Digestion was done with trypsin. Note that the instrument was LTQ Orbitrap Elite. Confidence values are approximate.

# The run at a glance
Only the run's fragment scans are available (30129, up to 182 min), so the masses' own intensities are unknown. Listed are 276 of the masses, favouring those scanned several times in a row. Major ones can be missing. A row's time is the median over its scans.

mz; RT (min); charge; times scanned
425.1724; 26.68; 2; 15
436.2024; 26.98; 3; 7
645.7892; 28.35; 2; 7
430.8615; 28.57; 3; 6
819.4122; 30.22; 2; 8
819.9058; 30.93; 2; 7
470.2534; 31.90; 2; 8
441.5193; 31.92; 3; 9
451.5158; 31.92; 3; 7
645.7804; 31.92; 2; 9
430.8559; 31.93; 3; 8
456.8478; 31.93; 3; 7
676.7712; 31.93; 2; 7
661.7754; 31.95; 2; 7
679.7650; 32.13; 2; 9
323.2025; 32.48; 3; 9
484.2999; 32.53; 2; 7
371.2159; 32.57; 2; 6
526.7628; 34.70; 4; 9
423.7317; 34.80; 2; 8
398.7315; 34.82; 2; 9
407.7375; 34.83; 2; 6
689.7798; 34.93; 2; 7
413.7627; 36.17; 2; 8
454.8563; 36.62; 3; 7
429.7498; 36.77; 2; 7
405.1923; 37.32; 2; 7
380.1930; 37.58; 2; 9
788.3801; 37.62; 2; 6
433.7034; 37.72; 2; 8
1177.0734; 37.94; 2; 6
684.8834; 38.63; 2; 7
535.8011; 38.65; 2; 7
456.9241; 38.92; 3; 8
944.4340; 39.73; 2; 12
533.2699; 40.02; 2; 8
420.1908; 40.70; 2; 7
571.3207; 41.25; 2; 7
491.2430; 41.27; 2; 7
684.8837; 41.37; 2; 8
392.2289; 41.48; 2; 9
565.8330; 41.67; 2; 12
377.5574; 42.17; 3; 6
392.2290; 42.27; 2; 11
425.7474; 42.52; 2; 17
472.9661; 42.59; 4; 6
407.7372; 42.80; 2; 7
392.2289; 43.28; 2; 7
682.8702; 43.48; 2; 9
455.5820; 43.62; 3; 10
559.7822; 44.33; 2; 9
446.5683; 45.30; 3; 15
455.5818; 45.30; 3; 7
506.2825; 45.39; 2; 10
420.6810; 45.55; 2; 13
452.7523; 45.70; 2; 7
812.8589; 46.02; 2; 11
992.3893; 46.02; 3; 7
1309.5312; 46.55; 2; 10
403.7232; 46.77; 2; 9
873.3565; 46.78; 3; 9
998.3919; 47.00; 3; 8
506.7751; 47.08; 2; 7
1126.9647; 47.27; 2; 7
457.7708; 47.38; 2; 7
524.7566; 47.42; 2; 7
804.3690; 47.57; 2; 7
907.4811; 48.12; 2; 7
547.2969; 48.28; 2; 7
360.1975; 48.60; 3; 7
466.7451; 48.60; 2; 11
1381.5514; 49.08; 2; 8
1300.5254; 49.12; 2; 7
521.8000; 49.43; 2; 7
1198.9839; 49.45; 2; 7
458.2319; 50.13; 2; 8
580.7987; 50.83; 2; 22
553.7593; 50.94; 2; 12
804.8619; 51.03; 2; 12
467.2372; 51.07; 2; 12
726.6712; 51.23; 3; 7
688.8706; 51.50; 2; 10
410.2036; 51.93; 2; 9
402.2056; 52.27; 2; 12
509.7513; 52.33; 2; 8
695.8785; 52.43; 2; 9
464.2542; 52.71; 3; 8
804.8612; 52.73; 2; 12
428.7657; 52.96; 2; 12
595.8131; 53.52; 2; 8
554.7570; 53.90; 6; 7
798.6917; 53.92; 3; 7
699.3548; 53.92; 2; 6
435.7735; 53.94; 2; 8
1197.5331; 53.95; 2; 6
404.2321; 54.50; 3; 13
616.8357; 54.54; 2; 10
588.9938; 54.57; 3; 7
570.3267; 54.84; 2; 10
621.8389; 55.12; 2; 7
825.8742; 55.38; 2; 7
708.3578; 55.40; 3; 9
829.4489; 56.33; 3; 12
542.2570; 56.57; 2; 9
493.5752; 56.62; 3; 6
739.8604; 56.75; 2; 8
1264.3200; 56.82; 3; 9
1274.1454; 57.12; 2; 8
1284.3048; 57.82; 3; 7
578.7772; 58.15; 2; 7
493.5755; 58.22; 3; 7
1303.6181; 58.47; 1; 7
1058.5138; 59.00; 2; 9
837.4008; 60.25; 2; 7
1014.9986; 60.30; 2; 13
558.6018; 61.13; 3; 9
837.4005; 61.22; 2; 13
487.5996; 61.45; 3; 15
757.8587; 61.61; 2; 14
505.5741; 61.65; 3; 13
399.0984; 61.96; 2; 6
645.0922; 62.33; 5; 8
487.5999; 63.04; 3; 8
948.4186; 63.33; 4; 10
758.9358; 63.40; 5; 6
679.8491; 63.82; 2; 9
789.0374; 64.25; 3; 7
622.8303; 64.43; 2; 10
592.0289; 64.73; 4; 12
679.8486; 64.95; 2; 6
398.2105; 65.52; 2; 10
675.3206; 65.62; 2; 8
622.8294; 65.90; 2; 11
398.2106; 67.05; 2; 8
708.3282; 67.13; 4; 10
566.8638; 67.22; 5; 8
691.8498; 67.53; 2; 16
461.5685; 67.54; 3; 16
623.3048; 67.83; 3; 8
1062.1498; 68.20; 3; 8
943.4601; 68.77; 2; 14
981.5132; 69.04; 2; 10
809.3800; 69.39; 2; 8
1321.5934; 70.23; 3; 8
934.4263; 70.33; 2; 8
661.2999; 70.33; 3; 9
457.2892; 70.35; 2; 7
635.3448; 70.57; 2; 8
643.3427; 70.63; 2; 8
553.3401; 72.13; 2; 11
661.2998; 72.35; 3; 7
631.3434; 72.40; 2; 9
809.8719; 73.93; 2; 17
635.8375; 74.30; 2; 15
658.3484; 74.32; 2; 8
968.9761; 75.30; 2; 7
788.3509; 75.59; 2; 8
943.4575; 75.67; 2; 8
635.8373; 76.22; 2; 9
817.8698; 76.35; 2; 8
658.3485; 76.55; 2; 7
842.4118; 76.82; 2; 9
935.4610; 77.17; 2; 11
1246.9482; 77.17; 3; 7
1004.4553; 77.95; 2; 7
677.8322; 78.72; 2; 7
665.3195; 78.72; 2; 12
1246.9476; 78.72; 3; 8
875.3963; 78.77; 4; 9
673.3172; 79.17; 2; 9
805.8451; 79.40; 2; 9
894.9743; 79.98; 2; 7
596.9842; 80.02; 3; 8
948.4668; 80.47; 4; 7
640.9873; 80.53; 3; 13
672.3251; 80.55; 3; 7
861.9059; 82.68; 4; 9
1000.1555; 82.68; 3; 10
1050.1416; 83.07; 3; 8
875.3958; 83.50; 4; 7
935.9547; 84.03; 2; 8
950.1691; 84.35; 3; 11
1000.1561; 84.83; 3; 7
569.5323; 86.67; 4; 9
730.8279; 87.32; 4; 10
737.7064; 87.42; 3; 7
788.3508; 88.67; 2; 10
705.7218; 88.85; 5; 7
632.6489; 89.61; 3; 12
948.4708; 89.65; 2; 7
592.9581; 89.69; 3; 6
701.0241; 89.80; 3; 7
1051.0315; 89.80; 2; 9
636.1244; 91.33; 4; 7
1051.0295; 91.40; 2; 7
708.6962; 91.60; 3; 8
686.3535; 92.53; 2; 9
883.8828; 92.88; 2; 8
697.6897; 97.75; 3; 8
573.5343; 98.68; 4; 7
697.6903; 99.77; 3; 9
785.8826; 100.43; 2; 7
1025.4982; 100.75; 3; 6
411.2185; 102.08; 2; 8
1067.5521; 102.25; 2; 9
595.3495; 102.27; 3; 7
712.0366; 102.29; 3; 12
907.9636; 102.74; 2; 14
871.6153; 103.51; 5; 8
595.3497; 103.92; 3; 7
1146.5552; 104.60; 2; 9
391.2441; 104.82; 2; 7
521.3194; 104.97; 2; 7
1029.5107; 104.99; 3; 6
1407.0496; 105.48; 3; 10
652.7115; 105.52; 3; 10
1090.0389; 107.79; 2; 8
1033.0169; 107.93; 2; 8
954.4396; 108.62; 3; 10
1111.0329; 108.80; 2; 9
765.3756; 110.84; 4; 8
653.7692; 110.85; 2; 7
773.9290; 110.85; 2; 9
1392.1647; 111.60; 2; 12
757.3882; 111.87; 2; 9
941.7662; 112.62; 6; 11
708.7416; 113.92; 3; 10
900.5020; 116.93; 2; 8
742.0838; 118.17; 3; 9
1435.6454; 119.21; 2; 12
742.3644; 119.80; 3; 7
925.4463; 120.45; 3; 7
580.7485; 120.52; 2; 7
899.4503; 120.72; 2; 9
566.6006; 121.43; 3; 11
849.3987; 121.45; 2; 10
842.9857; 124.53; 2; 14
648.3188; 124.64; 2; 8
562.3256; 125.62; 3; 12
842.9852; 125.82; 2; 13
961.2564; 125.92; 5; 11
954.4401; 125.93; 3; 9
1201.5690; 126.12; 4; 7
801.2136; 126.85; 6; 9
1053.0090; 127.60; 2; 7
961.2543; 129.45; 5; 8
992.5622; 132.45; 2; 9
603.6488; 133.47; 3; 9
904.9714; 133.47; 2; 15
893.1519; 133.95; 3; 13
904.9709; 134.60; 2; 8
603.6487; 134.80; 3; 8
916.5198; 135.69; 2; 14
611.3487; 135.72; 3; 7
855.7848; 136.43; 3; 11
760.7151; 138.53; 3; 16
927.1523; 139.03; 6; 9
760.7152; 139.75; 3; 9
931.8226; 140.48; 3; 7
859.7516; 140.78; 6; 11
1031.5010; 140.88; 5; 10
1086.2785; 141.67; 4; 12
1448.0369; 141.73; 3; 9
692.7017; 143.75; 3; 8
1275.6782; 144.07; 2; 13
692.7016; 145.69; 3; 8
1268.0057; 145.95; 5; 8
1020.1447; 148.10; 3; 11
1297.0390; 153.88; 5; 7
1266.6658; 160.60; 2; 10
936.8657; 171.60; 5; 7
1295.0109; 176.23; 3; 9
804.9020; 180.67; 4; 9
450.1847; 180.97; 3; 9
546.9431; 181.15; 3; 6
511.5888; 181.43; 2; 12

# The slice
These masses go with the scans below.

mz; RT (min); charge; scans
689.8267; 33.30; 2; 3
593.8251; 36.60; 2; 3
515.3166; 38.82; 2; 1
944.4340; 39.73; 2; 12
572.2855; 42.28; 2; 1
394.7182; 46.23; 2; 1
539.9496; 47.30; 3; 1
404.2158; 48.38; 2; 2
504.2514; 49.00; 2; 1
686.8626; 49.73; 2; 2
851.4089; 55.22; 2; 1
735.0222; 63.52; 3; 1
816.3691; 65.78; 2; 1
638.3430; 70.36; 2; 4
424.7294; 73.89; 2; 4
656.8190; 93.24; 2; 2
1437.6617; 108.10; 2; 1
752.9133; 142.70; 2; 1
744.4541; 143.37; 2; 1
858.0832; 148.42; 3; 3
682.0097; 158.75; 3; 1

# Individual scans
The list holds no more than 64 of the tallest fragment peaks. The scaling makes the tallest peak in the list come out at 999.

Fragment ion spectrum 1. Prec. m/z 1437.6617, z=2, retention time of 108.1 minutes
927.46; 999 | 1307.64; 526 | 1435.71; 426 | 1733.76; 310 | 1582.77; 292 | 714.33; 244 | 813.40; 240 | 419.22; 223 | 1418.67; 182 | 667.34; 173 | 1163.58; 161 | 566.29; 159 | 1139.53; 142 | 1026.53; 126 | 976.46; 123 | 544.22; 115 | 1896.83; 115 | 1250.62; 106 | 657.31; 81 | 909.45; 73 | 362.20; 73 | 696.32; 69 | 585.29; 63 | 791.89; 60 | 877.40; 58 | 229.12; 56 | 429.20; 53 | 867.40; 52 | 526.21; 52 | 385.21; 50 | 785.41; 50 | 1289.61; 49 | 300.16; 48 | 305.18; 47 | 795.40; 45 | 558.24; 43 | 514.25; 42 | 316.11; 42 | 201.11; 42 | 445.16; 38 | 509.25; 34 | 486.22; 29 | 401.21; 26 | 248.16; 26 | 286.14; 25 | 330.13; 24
Suggested sequence: VEAEDLGVYFC[Methylthio]SQ[Deamidated]VTHVPWTFGGGTK - 50%; alternatively VEAEDLGVYFC[Methylthio]SQVTHVPWTFGGGTK as its M+1 isotope - 40%
The 1 Da shift has two readings: isotope or deamidation.
Peak identities (best match): 248.16 [y2] | 305.18 [y3] | 362.20 [y4] | 419.22 [y5] | 566.29 [y6] | 667.34 [y7] | 229.12 [b2] | 300.16 [b3] | 429.20 [b4] | 544.22 [b5] | 657.31 [b6] | 714.33 [b7] | 813.40 [b8] | 976.46 [b9] | 1733.76 [y16-H2O] | 526.21 [b5-H2O] | 696.32 [b7-H2O] | 401.21 [a4] | 286.14 [internal-DLG] | 316.11 [internal-AED] | 330.13 [internal-EAE] | 385.21 [internal-DLGV] | 445.16 [internal-EAED]

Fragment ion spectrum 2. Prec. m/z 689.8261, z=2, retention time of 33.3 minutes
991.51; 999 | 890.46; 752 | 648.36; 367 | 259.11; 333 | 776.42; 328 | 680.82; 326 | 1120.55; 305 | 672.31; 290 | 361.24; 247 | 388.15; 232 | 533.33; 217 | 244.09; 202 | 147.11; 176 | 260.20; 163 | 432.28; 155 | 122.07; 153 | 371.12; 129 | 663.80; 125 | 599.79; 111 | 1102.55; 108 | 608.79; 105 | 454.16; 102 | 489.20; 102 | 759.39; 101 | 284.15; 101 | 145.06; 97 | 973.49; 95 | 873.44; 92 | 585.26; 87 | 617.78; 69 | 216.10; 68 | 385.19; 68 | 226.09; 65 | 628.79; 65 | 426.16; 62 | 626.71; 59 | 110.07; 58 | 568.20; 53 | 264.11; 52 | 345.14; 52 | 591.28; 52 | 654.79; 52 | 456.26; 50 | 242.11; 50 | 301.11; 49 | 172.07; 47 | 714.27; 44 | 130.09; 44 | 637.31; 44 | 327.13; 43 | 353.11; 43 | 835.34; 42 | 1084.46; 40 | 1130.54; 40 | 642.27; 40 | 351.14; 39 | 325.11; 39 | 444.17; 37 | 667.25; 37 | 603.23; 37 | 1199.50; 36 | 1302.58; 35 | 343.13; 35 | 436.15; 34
Suggested sequence: SGNETNQDTATLK - 99%
Peak identities: 147.11 [y1] | 260.20 [y2] | 361.24 [y3] | 432.28 [y4] | 533.33 [y5] | 648.36 [y6] | 776.42 [y7] | 890.46 [y8] | 991.51 [y9] | 1120.55 [y10] | 145.06 [b2] | 388.15 [b4] | 489.20 [b5] | 603.23 [b6] | 130.09 [y1-NH3] | 759.39 [y7-NH3] | 873.44 [y8-NH3] | 973.49 [y9-H2O] | 1102.55 [y10-H2O] | 608.79 [y11-H2O++] | 637.31 [y12-H2O++] | 371.12 [b4-NH3] | 714.27 [b7-NH3] | 680.82 [parent-H2O++] | 172.07 [internal-GN] | 216.10 [internal-TN] | 244.09 [internal-NE] | 301.11 [internal-GNE] | 327.13 [internal-NET-H2O] | 345.14 [internal-NET]

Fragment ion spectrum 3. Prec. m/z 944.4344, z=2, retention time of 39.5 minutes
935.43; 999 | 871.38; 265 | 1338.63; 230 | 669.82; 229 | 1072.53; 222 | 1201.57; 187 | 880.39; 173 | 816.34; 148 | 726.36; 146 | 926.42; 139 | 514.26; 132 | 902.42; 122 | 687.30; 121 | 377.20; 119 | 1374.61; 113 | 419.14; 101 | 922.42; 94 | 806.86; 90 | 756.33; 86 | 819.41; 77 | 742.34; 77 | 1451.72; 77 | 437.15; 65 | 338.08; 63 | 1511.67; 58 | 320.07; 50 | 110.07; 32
Suggested sequence: TC[Methylthio]SVLHEGLHNHHTEK - 99%
Peak identities: 377.20 [y3] | 514.26 [y4] | 902.42 [y7] | 1072.53 [y9] | 1201.57 [y10] | 1338.63 [y11] | 669.82 [y11++] | 1451.72 [y12] | 726.36 [y12++] | 819.41 [y14++] | 338.08 [b3] | 437.15 [b4] | 687.30 [b6] | 816.34 [b7] | 1374.61 [b12] | 1511.67 [b13] | 756.33 [b13++] | 806.86 [b14++] | 871.38 [b15++] | 320.07 [b3-H2O] | 419.14 [b4-H2O] | 935.43 [parent-H2O++] | 110.07 [imm H]

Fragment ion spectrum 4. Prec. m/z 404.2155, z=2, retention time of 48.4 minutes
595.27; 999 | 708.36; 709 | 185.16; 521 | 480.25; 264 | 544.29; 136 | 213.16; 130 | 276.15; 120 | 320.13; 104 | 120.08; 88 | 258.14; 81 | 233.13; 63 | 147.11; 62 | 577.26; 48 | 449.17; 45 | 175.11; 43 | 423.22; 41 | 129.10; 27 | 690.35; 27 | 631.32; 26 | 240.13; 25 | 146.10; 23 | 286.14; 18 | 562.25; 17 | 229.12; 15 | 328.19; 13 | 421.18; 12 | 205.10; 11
Suggested sequence: VLDGFQ[Deamidated]K - 99%
Peak identities: 147.11 [y1] | 276.15 [y2] | 423.22 [y3] | 480.25 [y4] | 595.27 [y5] | 708.36 [y6] | 213.16 [b2] | 328.19 [b3] | 129.10 [y1-H2O] | 258.14 [y2-H2O] | 577.26 [y5-H2O] | 690.35 [y6-H2O] | 185.16 [a2] | 205.10 [internal-GF] | 229.12 [internal-LD] | 286.14 [internal-LDG] | 320.13 [internal-DGF] | 449.17 [internal-DGFQ[Deamidated]] | 120.08 [imm F]

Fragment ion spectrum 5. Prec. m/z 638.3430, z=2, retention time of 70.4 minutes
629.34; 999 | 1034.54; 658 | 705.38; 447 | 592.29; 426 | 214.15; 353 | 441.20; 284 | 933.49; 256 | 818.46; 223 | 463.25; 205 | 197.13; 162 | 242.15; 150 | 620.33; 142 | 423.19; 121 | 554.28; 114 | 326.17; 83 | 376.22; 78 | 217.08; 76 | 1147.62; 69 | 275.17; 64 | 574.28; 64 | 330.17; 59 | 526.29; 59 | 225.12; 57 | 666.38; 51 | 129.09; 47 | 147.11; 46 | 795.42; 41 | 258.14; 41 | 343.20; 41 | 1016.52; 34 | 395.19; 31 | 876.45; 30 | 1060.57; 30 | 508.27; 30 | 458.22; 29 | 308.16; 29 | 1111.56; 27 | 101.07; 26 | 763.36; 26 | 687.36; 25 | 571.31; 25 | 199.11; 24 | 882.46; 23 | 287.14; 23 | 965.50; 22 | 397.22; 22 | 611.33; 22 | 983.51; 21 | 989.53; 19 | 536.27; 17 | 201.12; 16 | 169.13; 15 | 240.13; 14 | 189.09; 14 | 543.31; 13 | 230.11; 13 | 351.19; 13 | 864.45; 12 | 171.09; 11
Suggested sequence: QLTDLIESTQK - 99%
Peak identities: 147.11 [y1] | 275.17 [y2] | 376.22 [y3] | 463.25 [y4] | 592.29 [y5] | 705.38 [y6] | 818.46 [y7] | 933.49 [y8] | 1034.54 [y9] | 1147.62 [y10] | 242.15 [b2] | 343.20 [b3] | 458.22 [b4] | 571.31 [b5] | 258.14 [y2-NH3] | 574.28 [y5-H2O] | 687.36 [y6-H2O] | 1016.52 [y9-H2O] | 225.12 [b2-NH3] | 326.17 [b3-NH3] | 441.20 [b4-NH3] | 554.28 [b5-NH3] | 666.38 [b6-H2O] | 795.42 [b7-H2O] | 882.46 [b8-H2O] | 983.51 [b9-H2O] | 1111.56 [b10-H2O] | 214.15 [a2] | 543.31 [a5] | 629.34 [parent-H2O++] | 189.09 [internal-ST] | 217.08 [internal-TD] | 230.11 [internal-TQ] | 330.17 [internal-LTD]

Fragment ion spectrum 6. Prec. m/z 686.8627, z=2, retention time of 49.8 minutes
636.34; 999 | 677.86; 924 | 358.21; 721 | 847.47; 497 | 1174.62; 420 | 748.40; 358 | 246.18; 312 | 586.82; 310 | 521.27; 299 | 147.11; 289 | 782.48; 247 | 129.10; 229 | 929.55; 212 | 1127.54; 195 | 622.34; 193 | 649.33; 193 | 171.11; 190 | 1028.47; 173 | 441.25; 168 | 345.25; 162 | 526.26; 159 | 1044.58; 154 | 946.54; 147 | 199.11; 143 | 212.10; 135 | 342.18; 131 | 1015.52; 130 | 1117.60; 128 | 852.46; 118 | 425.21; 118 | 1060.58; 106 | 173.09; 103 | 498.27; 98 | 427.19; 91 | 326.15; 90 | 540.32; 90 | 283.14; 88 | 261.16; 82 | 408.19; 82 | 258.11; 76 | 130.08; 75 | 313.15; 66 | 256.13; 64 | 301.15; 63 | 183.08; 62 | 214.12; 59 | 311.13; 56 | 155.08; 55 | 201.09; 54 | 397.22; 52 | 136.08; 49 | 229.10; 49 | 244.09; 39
Suggested sequence: TPGGNVVVQYPNK - 99%
Peak identities: 147.11 [y1] | 261.16 [y2] | 358.21 [y3] | 521.27 [y4] | 649.33 [y5] | 748.40 [y6] | 847.47 [y7] | 946.54 [y8] | 1060.58 [y9] | 1117.60 [y10] | 1174.62 [y11] | 636.34 [y12++] | 199.11 [b2] | 256.13 [b3] | 313.15 [b4] | 427.19 [b5] | 526.26 [b6] | 852.46 [b9] | 1015.52 [b10] | 129.10 [y1-H2O] | 171.11 [a2] | 498.27 [a6] | 677.86 [parent-H2O++] | 155.08 [internal-PG] | 212.10 [internal-PN] | 214.12 [internal-NV] | 425.21 [internal-PGGNV] | 136.08 [imm Y]

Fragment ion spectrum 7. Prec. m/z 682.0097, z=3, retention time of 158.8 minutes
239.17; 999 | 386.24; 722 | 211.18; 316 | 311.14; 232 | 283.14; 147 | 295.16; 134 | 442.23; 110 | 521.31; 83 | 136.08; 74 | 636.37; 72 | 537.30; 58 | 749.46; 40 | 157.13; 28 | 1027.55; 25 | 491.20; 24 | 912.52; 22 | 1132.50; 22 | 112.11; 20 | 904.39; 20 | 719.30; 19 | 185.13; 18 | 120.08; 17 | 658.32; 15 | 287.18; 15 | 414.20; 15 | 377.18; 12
Suggested sequence: AINDPFMDLDYLVYNLK - 90%
Peak identities: 537.30 [y4] | 636.37 [y5] | 749.46 [y6] | 912.52 [y7] | 1027.55 [y8] | 414.20 [b4] | 658.32 [b6] | 904.39 [b8] | 1132.50 [b10] | 157.13 [a2] | 120.08 [imm F] | 136.08 [imm Y]

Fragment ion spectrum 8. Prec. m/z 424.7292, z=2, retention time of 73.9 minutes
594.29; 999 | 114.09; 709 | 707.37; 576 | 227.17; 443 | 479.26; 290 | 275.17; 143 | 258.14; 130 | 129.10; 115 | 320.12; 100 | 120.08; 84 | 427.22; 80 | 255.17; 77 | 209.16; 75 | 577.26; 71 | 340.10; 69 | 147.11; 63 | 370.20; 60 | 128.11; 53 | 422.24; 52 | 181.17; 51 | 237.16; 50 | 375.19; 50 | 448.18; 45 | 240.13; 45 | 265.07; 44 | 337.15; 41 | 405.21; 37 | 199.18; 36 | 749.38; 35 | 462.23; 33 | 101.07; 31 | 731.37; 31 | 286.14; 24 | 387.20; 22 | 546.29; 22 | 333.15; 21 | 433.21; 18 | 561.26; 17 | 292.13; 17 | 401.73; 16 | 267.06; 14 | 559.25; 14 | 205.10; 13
Suggested sequence: [Acetyl]-VLDGFQK - 80%
Peak identities: 422.24 [y3] | 479.26 [y4] | 240.13 [y4++] | 594.29 [y5] | 707.37 [y6] | 255.17 [b2] | 370.20 [b3] | 427.22 [b4] | 129.10 [y1-H2O] | 258.14 [y2-NH3] | 405.21 [y3-NH3] | 462.23 [y4-NH3] | 577.26 [y5-NH3] | 237.16 [b2-H2O] | 114.09 [a1] | 227.17 [a2] | 205.10 [internal-GF] | 286.14 [internal-LDG] | 320.12 [internal-DGF] | 333.15 [internal-GFQ] | 433.21 [internal-LDGF] | 448.18 [internal-DGFQ] | 101.07 [imm Q] | 120.08 [imm F]

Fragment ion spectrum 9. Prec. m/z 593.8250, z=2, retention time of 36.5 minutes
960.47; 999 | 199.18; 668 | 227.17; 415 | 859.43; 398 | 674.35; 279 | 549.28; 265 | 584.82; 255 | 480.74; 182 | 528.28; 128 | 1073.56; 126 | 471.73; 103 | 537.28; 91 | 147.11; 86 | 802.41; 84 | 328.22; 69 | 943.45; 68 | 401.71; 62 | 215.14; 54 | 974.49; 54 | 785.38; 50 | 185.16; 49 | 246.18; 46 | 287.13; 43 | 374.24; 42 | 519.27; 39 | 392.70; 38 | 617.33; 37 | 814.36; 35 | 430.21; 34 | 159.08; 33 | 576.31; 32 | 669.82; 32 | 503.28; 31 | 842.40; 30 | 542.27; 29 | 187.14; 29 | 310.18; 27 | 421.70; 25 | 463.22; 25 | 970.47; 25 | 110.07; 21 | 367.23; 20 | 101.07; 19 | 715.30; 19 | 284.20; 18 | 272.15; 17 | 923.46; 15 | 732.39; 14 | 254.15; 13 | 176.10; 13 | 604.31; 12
Suggested sequence: ILTGQGNEQVK - 99%
Peak identities: 147.11 [y1] | 246.18 [y2] | 374.24 [y3] | 503.28 [y4] | 617.33 [y5] | 674.35 [y6] | 802.41 [y7] | 401.71 [y7++] | 859.43 [y8] | 430.21 [y8++] | 960.47 [y9] | 480.74 [y9++] | 1073.56 [y10] | 537.28 [y10++] | 227.17 [b2] | 328.22 [b3] | 785.38 [y7-NH3] | 392.70 [y7-H2O++] | 842.40 [y8-NH3] | 421.70 [y8-NH3++] | 943.45 [y9-NH3] | 471.73 [y9-H2O++] | 528.28 [y10-H2O++] | 367.23 [b4-H2O] | 923.46 [b9-H2O] | 199.18 [a2] | 584.82 [parent-H2O++] | 215.14 [internal-LT] | 287.13 [internal-TGQ] | 101.07 [imm Q]

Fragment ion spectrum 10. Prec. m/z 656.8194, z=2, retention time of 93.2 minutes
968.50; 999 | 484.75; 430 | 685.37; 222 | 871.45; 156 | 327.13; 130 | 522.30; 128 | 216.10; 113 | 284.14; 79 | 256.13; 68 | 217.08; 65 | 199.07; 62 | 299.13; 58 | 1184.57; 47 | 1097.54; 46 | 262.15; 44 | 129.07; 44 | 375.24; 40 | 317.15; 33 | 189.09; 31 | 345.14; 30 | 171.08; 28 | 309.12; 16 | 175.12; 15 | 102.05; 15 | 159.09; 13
Suggested sequence: GASEPWYFISR - 99%
Peak identities: 175.12 [y1] | 262.15 [y2] | 375.24 [y3] | 522.30 [y4] | 685.37 [y5] | 871.45 [y6] | 968.50 [y7] | 484.75 [y7++] | 1097.54 [y8] | 1184.57 [y9] | 129.07 [b2] | 216.10 [b3] | 345.14 [b4] | 327.13 [b4-H2O] | 317.15 [a4] | 189.09 [internal-SE-CO] | 217.08 [internal-SE] | 284.14 [internal-PW] | 159.09 [imm W]

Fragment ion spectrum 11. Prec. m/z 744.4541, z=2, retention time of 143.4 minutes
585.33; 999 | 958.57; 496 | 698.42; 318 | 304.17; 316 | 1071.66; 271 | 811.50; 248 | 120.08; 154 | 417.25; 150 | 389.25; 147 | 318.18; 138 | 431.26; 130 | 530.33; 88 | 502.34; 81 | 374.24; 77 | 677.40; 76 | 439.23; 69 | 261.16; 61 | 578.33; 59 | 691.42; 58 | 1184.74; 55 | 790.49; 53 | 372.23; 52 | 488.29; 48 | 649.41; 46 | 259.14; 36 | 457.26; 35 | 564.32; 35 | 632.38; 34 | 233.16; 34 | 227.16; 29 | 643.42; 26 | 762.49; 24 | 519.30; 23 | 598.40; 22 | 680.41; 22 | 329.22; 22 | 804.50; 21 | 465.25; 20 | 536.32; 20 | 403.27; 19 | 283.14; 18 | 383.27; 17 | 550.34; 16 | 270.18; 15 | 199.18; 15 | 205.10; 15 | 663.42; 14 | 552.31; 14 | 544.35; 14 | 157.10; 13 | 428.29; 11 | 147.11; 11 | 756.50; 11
Suggested sequence: VGFLLFLLPGQK[Formyl]K - 85%
Peak identities: 147.11 [y1] | 431.26 [y3] | 488.29 [y4] | 585.33 [y5] | 698.42 [y6] | 811.50 [y7] | 958.57 [y8] | 1071.66 [y9] | 1184.74 [y10] | 157.10 [b2] | 304.17 [b3] | 417.25 [b4] | 530.33 [b5] | 677.40 [b6] | 790.49 [b7] | 389.25 [a4] | 502.34 [a5] | 649.41 [a6] | 762.49 [a7] | 205.10 [internal-GF] | 233.16 [internal-FL-CO] | 261.16 [internal-FL] | 283.14 [internal-PGQ] | 318.18 [internal-GFL] | 374.24 [internal-FLL] | 439.23 [internal-PGQK[Formyl]] | 120.08 [imm F]

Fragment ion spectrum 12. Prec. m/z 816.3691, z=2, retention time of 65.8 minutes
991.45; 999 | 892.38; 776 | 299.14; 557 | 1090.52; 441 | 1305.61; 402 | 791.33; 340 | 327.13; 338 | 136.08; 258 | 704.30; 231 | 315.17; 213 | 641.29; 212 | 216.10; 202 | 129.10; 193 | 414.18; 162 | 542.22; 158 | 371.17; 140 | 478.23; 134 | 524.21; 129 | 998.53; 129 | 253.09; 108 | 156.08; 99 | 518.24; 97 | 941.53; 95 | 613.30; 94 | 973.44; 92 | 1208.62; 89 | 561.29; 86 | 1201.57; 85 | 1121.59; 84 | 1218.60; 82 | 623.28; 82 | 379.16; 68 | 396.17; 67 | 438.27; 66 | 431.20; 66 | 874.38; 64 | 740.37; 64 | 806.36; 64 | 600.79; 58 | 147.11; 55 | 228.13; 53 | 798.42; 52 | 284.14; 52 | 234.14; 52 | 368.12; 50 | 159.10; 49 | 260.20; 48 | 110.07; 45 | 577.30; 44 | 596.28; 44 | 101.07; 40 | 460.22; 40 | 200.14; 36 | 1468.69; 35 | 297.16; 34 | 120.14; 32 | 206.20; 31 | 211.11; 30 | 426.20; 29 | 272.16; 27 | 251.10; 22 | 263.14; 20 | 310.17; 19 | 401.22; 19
Suggested sequence: YYSQVVTSGEFSQH - 99%
Peak identities: 156.08 [y1] | 284.14 [y2] | 371.17 [y3] | 518.24 [y4] | 704.30 [y6] | 791.33 [y7] | 396.17 [y7++] | 892.38 [y8] | 991.45 [y9] | 1090.52 [y10] | 1305.61 [y12] | 1468.69 [y13] | 327.13 [b2] | 542.22 [b4] | 641.29 [b5] | 740.37 [b6] | 874.38 [y8-H2O] | 973.44 [y9-H2O] | 600.79 [y11-H2O++] | 524.21 [b4-H2O] | 623.28 [b5-H2O] | 299.14 [a2] | 613.30 [a5] | 200.14 [internal-QV-CO] | 216.10 [internal-SQ] | 228.13 [internal-QV] | 251.10 [internal-YS] | 297.16 [internal-SQV-H2O] | 315.17 [internal-SQV] | 379.16 [internal-YSQ] | 478.23 [internal-YSQV] | 101.07 [imm Q] | 110.07 [imm H] | 136.08 [imm Y]

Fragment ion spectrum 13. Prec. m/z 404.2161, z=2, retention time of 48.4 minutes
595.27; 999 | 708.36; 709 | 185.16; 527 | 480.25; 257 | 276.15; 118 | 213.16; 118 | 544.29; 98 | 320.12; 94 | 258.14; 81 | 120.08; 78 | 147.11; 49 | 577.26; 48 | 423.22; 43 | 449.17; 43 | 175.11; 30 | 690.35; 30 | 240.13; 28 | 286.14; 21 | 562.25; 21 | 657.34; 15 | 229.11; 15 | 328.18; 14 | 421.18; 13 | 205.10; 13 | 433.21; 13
Same precursor as scan 4 and at about the same time. Shared peaks include that scan's b2, b3, y1, y2, y3, y4, y5 and y6.
Suggested sequence: VLDGFQ[Deamidated]K - 99%
Peak identities: 147.11 [y1] | 276.15 [y2] | 423.22 [y3] | 480.25 [y4] | 595.27 [y5] | 708.36 [y6] | 213.16 [b2] | 328.18 [b3] | 258.14 [y2-H2O] | 577.26 [y5-H2O] | 690.35 [y6-H2O] | 185.16 [a2] | 205.10 [internal-GF] | 286.14 [internal-LDG] | 320.12 [internal-DGF] | 433.21 [internal-LDGF] | 449.17 [internal-DGFQ[Deamidated]] | 120.08 [imm F]

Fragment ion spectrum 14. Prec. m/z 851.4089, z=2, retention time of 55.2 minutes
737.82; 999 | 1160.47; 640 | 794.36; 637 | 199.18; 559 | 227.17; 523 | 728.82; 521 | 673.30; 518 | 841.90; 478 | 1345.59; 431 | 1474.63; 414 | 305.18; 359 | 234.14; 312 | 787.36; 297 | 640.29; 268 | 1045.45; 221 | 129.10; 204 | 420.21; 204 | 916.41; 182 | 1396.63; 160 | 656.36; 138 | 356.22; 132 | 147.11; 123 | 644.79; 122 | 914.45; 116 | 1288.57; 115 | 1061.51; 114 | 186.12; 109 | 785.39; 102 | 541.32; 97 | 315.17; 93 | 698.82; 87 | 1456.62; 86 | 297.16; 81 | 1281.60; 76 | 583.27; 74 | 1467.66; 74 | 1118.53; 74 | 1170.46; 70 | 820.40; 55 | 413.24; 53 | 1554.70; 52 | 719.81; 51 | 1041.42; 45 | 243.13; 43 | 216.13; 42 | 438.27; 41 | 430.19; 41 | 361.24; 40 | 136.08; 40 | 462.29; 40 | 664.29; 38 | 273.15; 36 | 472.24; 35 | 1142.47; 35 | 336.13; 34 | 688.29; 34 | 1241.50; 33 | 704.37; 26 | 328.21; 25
Suggested sequence: LLEGKDEEFGYDASK as its M+1 isotope - 99%
Peak identities: 147.11 [y1] | 234.14 [y2] | 305.18 [y3] | 420.21 [y4] | 583.27 [y5] | 640.29 [y6] | 787.36 [y7] | 916.41 [y8] | 1045.45 [y9] | 1160.47 [y10] | 1288.57 [y11] | 644.79 [y11++] | 1345.59 [y12] | 673.30 [y12++] | 1474.63 [y13] | 737.82 [y13++] | 794.36 [y14++] | 227.17 [b2] | 356.22 [b3] | 413.24 [b4] | 656.36 [b6] | 914.45 [b8] | 1061.51 [b9] | 1118.53 [b10] | 1281.60 [b11] | 1396.63 [b12] | 698.82 [b12++] | 1467.66 [b13] | 1554.70 [b14] | 129.10 [y1-H2O] | 216.13 [y2-H2O] | 1142.47 [y10-H2O] | 664.29 [y12-H2O++] | 1456.62 [y13-H2O] | 728.82 [y13-H2O++] | 199.18 [a2] | 841.90 [parent-H2O++] | 186.12 [internal-GK] | 243.13 [internal-LE] | 297.16 [internal-EGK-H2O] | 315.17 [internal-EGK] | 430.19 [internal-EGKD] | 136.08 [imm Y]

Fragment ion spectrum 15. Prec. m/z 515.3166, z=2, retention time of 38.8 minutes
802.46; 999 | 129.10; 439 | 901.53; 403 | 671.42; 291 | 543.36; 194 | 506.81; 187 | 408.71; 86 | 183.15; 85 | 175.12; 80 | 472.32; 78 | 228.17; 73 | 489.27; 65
Suggested sequence: KVMQAVVVR - 99%
Peak identities: 175.12 [y1] | 472.32 [y4] | 543.36 [y5] | 671.42 [y6] | 802.46 [y7] | 901.53 [y8] | 228.17 [b2] | 506.81 [parent-NH3++]

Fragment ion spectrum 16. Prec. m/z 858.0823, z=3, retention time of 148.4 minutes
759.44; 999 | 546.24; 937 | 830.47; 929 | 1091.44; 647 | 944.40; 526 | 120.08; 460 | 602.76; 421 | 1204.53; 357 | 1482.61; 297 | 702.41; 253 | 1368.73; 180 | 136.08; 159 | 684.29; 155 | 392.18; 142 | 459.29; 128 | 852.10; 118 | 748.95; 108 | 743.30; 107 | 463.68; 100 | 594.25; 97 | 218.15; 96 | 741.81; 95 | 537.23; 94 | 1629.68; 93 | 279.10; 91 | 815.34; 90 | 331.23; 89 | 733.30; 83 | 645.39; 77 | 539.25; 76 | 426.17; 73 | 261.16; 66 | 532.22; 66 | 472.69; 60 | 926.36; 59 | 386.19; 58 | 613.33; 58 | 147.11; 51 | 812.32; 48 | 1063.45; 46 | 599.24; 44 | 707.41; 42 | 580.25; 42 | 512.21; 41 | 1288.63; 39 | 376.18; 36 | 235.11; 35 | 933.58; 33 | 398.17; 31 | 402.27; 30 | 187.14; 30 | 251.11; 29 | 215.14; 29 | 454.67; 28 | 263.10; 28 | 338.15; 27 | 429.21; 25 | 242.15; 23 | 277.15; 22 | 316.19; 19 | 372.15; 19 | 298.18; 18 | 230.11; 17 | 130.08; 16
Suggested sequence: [Acetyl]-AHSSSSGSSNFLYDFLAGGVSGALAK - 99%
Peak identities: 147.11 [y1] | 218.15 [y2] | 331.23 [y3] | 402.27 [y4] | 459.29 [y5] | 645.39 [y7] | 702.41 [y8] | 759.44 [y9] | 830.47 [y10] | 1368.73 [y14] | 251.11 [b2] | 338.15 [b3] | 512.21 [b5] | 599.24 [b6] | 743.30 [b8] | 372.15 [b8++] | 472.69 [b10++] | 1091.44 [b11] | 1204.53 [b12] | 602.76 [b12++] | 684.29 [b13++] | 1482.61 [b14] | 741.81 [b14++] | 1629.68 [b15] | 815.34 [b15++] | 130.08 [y1-NH3] | 812.32 [b9-H2O] | 926.36 [b10-H2O] | 463.68 [b10-H2O++] | 594.25 [b12-NH3++] | 733.30 [b14-NH3++] | 1063.45 [a11] | 235.11 [internal-DF-CO] | 242.15 [internal-LAG] | 261.16 [internal-FL] | 263.10 [internal-DF] | 277.15 [internal-LY] | 279.10 [internal-YD] | 376.18 [internal-DFL] | 392.18 [internal-LYD] | 426.17 [internal-YDF] | 539.25 [internal-FLYD] | 120.08 [imm F] | 136.08 [imm Y]

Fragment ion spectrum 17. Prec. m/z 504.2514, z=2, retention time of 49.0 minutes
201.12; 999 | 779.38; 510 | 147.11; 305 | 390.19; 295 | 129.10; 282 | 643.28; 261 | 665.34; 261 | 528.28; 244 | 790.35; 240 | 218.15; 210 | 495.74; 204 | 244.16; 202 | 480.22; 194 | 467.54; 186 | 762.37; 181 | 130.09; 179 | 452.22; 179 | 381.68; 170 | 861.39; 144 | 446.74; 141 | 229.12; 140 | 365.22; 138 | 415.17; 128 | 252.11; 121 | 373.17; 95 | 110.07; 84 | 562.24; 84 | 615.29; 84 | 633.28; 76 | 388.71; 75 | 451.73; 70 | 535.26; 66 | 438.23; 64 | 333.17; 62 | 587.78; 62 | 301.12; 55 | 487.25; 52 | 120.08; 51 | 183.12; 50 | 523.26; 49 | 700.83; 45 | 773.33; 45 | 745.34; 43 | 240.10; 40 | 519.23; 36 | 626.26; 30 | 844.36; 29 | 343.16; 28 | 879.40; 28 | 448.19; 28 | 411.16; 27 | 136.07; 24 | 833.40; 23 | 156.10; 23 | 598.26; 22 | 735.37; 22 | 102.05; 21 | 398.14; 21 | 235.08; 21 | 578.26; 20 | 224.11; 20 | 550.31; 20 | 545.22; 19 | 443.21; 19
Suggested sequence: DINHYFAK - 99%
Peak identities: 147.11 [y1] | 218.15 [y2] | 365.22 [y3] | 528.28 [y4] | 665.34 [y5] | 333.17 [y5++] | 779.38 [y6] | 390.19 [y6++] | 446.74 [y7++] | 229.12 [b2] | 343.16 [b3] | 480.22 [b4] | 643.28 [b5] | 790.35 [b6] | 861.39 [b7] | 130.09 [y1-NH3] | 381.68 [y6-NH3++] | 626.26 [b5-NH3] | 773.33 [b6-NH3] | 844.36 [b7-NH3] | 201.12 [a2] | 452.22 [a4] | 615.29 [a5] | 833.40 [a7] | 495.74 [parent-NH3++] | 224.11 [internal-NH-CO] | 252.11 [internal-NH] | 415.17 [internal-NHY] | 519.23 [internal-HYFA] | 562.24 [internal-NHYF] | 110.07 [imm H] | 120.08 [imm F] | 136.07 [imm Y]

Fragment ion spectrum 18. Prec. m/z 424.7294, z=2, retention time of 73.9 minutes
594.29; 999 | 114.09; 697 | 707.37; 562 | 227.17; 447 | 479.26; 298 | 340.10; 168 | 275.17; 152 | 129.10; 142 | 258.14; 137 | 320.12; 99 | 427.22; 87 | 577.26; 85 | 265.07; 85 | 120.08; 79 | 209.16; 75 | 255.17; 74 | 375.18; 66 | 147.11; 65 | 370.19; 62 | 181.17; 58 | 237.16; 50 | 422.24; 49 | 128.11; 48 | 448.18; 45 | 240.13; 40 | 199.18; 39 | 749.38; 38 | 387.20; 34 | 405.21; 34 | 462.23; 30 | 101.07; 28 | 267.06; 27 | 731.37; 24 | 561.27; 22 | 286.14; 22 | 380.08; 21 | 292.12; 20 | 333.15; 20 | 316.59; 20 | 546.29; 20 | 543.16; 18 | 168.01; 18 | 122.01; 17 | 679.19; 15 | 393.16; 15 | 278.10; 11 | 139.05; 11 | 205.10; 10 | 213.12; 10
Suggested sequence: [Acetyl]-VLDGFQK - 85%
Peak identities: 422.24 [y3] | 479.26 [y4] | 240.13 [y4++] | 594.29 [y5] | 707.37 [y6] | 255.17 [b2] | 370.19 [b3] | 427.22 [b4] | 405.21 [y3-NH3] | 462.23 [y4-NH3] | 577.26 [y5-NH3] | 237.16 [b2-H2O] | 114.09 [a1] | 227.17 [a2] | 205.10 [internal-GF] | 286.14 [internal-LDG] | 320.12 [internal-DGF] | 333.15 [internal-GFQ] | 448.18 [internal-DGFQ] | 101.07 [imm Q] | 120.08 [imm F]

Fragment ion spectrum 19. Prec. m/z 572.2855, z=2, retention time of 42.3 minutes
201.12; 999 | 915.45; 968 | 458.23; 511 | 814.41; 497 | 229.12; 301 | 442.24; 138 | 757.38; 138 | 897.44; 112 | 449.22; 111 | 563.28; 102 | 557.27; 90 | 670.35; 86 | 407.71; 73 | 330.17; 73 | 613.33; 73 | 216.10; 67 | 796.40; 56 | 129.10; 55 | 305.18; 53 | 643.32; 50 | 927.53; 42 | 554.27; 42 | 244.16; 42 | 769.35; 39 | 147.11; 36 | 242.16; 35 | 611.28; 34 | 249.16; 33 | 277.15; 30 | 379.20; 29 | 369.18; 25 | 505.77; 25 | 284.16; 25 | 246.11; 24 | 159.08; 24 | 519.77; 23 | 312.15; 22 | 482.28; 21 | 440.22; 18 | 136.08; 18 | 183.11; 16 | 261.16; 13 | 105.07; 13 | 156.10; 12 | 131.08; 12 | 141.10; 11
Suggested sequence: DITGSLDHGTK - 99%
Peak identities: 147.11 [y1] | 305.18 [y3] | 442.24 [y4] | 557.27 [y5] | 670.35 [y6] | 757.38 [y7] | 379.20 [y7++] | 814.41 [y8] | 407.71 [y8++] | 915.45 [y9] | 458.23 [y9++] | 229.12 [b2] | 330.17 [b3] | 129.10 [y1-H2O] | 796.40 [y8-H2O] | 897.44 [y9-H2O] | 449.22 [y9-H2O++] | 505.77 [y10-H2O++] | 312.15 [b3-H2O] | 369.18 [b4-H2O] | 201.12 [a2] | 563.28 [parent-H2O++] | 131.08 [internal-TG-CO] | 159.08 [internal-TG] | 246.11 [internal-TGS]

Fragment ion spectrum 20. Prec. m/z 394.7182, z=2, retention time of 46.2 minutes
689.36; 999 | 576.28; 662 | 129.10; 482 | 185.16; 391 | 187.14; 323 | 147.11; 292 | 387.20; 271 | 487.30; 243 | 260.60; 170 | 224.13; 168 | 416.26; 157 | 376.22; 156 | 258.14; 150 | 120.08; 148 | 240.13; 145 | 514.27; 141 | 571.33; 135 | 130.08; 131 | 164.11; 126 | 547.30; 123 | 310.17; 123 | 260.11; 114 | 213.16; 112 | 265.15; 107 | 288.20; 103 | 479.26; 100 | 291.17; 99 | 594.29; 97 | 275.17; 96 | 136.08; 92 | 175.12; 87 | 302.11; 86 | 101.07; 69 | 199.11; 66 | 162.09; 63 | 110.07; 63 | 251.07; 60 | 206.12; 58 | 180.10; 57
Against scan 4, the neutral mass is about 18.99 Da lighter. Recurring here: scan 4's b2 and y1. Shifted by that mass: that scan's y5 to 576.28, y6 to 689.36.
Suggested sequence: VLD[Dehydrated]GFQK - 90%
Peak identities: 147.11 [y1] | 275.17 [y2] | 479.26 [y4] | 240.13 [y4++] | 576.28 [y5] | 689.36 [y6] | 213.16 [b2] | 310.17 [b3] | 514.27 [b5] | 129.10 [y1-H2O] | 258.14 [y2-NH3] | 185.16 [a2] | 302.11 [internal-D[Dehydrated]GF] | 101.07 [imm Q] | 120.08 [imm F]

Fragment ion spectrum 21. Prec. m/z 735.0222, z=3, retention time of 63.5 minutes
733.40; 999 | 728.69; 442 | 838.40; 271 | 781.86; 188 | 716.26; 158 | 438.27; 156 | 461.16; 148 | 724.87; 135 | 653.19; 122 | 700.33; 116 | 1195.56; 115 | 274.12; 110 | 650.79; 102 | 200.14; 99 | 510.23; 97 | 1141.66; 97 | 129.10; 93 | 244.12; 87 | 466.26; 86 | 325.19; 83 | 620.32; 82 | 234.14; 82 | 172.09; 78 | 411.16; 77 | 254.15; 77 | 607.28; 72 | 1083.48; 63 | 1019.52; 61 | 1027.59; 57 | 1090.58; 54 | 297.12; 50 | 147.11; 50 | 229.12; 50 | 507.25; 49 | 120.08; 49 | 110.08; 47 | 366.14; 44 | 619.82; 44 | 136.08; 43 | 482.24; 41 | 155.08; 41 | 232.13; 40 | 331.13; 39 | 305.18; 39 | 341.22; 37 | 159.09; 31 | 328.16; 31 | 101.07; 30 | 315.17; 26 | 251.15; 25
Suggested sequence: QANNVLYVSHDYYQTTASK as its M+1 isotope - 90%
Peak identities: 147.11 [y1] | 234.14 [y2] | 305.18 [y3] | 607.28 [y10++] | 650.79 [y11++] | 700.33 [y12++] | 781.86 [y13++] | 838.40 [y14++] | 129.10 [y1-H2O] | 297.12 [b3-NH3] | 411.16 [b4-NH3] | 510.23 [b5-NH3] | 101.07 [a1] | 728.69 [parent-H2O+++] | 328.16 [internal-NNV] | 136.08 [imm Y]

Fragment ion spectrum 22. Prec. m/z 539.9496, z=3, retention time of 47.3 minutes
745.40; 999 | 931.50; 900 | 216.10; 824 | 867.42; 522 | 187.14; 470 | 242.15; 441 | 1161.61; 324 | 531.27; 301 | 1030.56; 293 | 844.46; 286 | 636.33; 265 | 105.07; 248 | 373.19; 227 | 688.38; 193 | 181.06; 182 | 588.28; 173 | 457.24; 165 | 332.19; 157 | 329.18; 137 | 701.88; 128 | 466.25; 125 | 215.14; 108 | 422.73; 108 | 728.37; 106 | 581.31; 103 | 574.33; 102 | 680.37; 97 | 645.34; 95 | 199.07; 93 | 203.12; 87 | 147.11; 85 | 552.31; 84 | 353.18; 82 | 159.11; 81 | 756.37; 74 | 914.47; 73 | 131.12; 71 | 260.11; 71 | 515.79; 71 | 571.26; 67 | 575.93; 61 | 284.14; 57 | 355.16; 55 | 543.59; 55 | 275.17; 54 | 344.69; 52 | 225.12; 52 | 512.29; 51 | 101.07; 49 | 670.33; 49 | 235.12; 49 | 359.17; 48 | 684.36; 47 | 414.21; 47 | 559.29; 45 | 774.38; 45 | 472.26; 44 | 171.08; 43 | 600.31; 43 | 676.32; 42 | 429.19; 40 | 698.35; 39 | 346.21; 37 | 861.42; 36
Suggested sequence: SQLQMVSVGNK[GG]GQK - 70%
Peak identities: 147.11 [y1] | 275.17 [y2] | 332.19 [y3] | 574.33 [y4] | 688.38 [y5] | 344.69 [y5++] | 745.40 [y6] | 844.46 [y7] | 422.73 [y7++] | 931.50 [y8] | 466.25 [y8++] | 1030.56 [y9] | 515.79 [y9++] | 1161.61 [y10] | 581.31 [y10++] | 645.34 [y11++] | 701.88 [y12++] | 216.10 [b2] | 329.18 [b3] | 457.24 [b4] | 588.28 [b5] | 774.38 [b7] | 728.37 [y6-NH3] | 914.47 [y8-NH3] | 636.33 [y11-H2O++] | 199.07 [b2-NH3] | 571.26 [b5-NH3] | 670.33 [b6-NH3] | 756.37 [b7-H2O] | 242.15 [internal-QL] | 260.11 [internal-QM] | 359.17 [internal-QMV] | 373.19 [internal-LQM] | 414.21 [internal-GNK[GG]] | 472.26 [internal-LQMV] | 101.07 [imm Q]

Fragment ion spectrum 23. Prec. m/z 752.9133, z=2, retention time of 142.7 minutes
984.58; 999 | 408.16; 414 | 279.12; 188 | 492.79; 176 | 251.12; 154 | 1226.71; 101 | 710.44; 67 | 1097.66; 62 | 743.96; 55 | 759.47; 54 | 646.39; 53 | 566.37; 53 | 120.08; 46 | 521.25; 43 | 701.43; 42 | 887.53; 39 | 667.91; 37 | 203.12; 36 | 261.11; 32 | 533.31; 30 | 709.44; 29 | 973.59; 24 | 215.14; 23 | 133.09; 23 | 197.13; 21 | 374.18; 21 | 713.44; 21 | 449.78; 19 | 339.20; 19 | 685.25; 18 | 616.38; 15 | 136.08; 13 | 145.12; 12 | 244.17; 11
Suggested sequence: FMEIPQILSALSR - 99%
Peak identities: 533.31 [y5] | 646.39 [y6] | 759.47 [y7] | 887.53 [y8] | 984.58 [y9] | 1097.66 [y10] | 1226.71 [y11] | 279.12 [b2] | 408.16 [b3] | 261.11 [b2-H2O] | 251.12 [a2] | 339.20 [internal-IPQ] | 120.08 [imm F]

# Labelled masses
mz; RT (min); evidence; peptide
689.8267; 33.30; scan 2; SGNETNQDTATLK
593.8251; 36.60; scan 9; ILTGQGNEQVK
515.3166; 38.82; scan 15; KVMQAVVVR
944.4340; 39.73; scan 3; TC[Methylthio]SVLHEGLHNHHTEK
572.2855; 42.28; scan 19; DITGSLDHGTK
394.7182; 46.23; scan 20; VLD[Dehydrated]GFQK
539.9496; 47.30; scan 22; SQLQMVSVGNK[GG]GQK (uncertain)
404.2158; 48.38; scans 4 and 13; VLDGFQ[Deamidated]K
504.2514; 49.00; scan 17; DINHYFAK
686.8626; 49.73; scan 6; TPGGNVVVQYPNK
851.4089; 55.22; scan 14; LLEGKDEEFGYDASK as its M+1 isotope
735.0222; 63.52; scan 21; QANNVLYVSHDYYQTTASK as its M+1 isotope
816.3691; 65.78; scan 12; YYSQVVTSGEFSQH
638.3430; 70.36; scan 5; QLTDLIESTQK
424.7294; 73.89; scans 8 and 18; [Acetyl]-VLDGFQK
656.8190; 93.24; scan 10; GASEPWYFISR
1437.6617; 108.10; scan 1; VEAEDLGVYFC[Methylthio]SQ[Deamidated]VTHVPWTFGGGTK (uncertain)
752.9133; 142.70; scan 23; FMEIPQILSALSR
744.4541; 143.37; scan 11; VGFLLFLLPGQK[Formyl]K
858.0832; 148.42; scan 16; [Acetyl]-AHSSSSGSSNFLYDFLAGGVSGALAK
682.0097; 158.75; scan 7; AINDPFMDLDYLVYNLK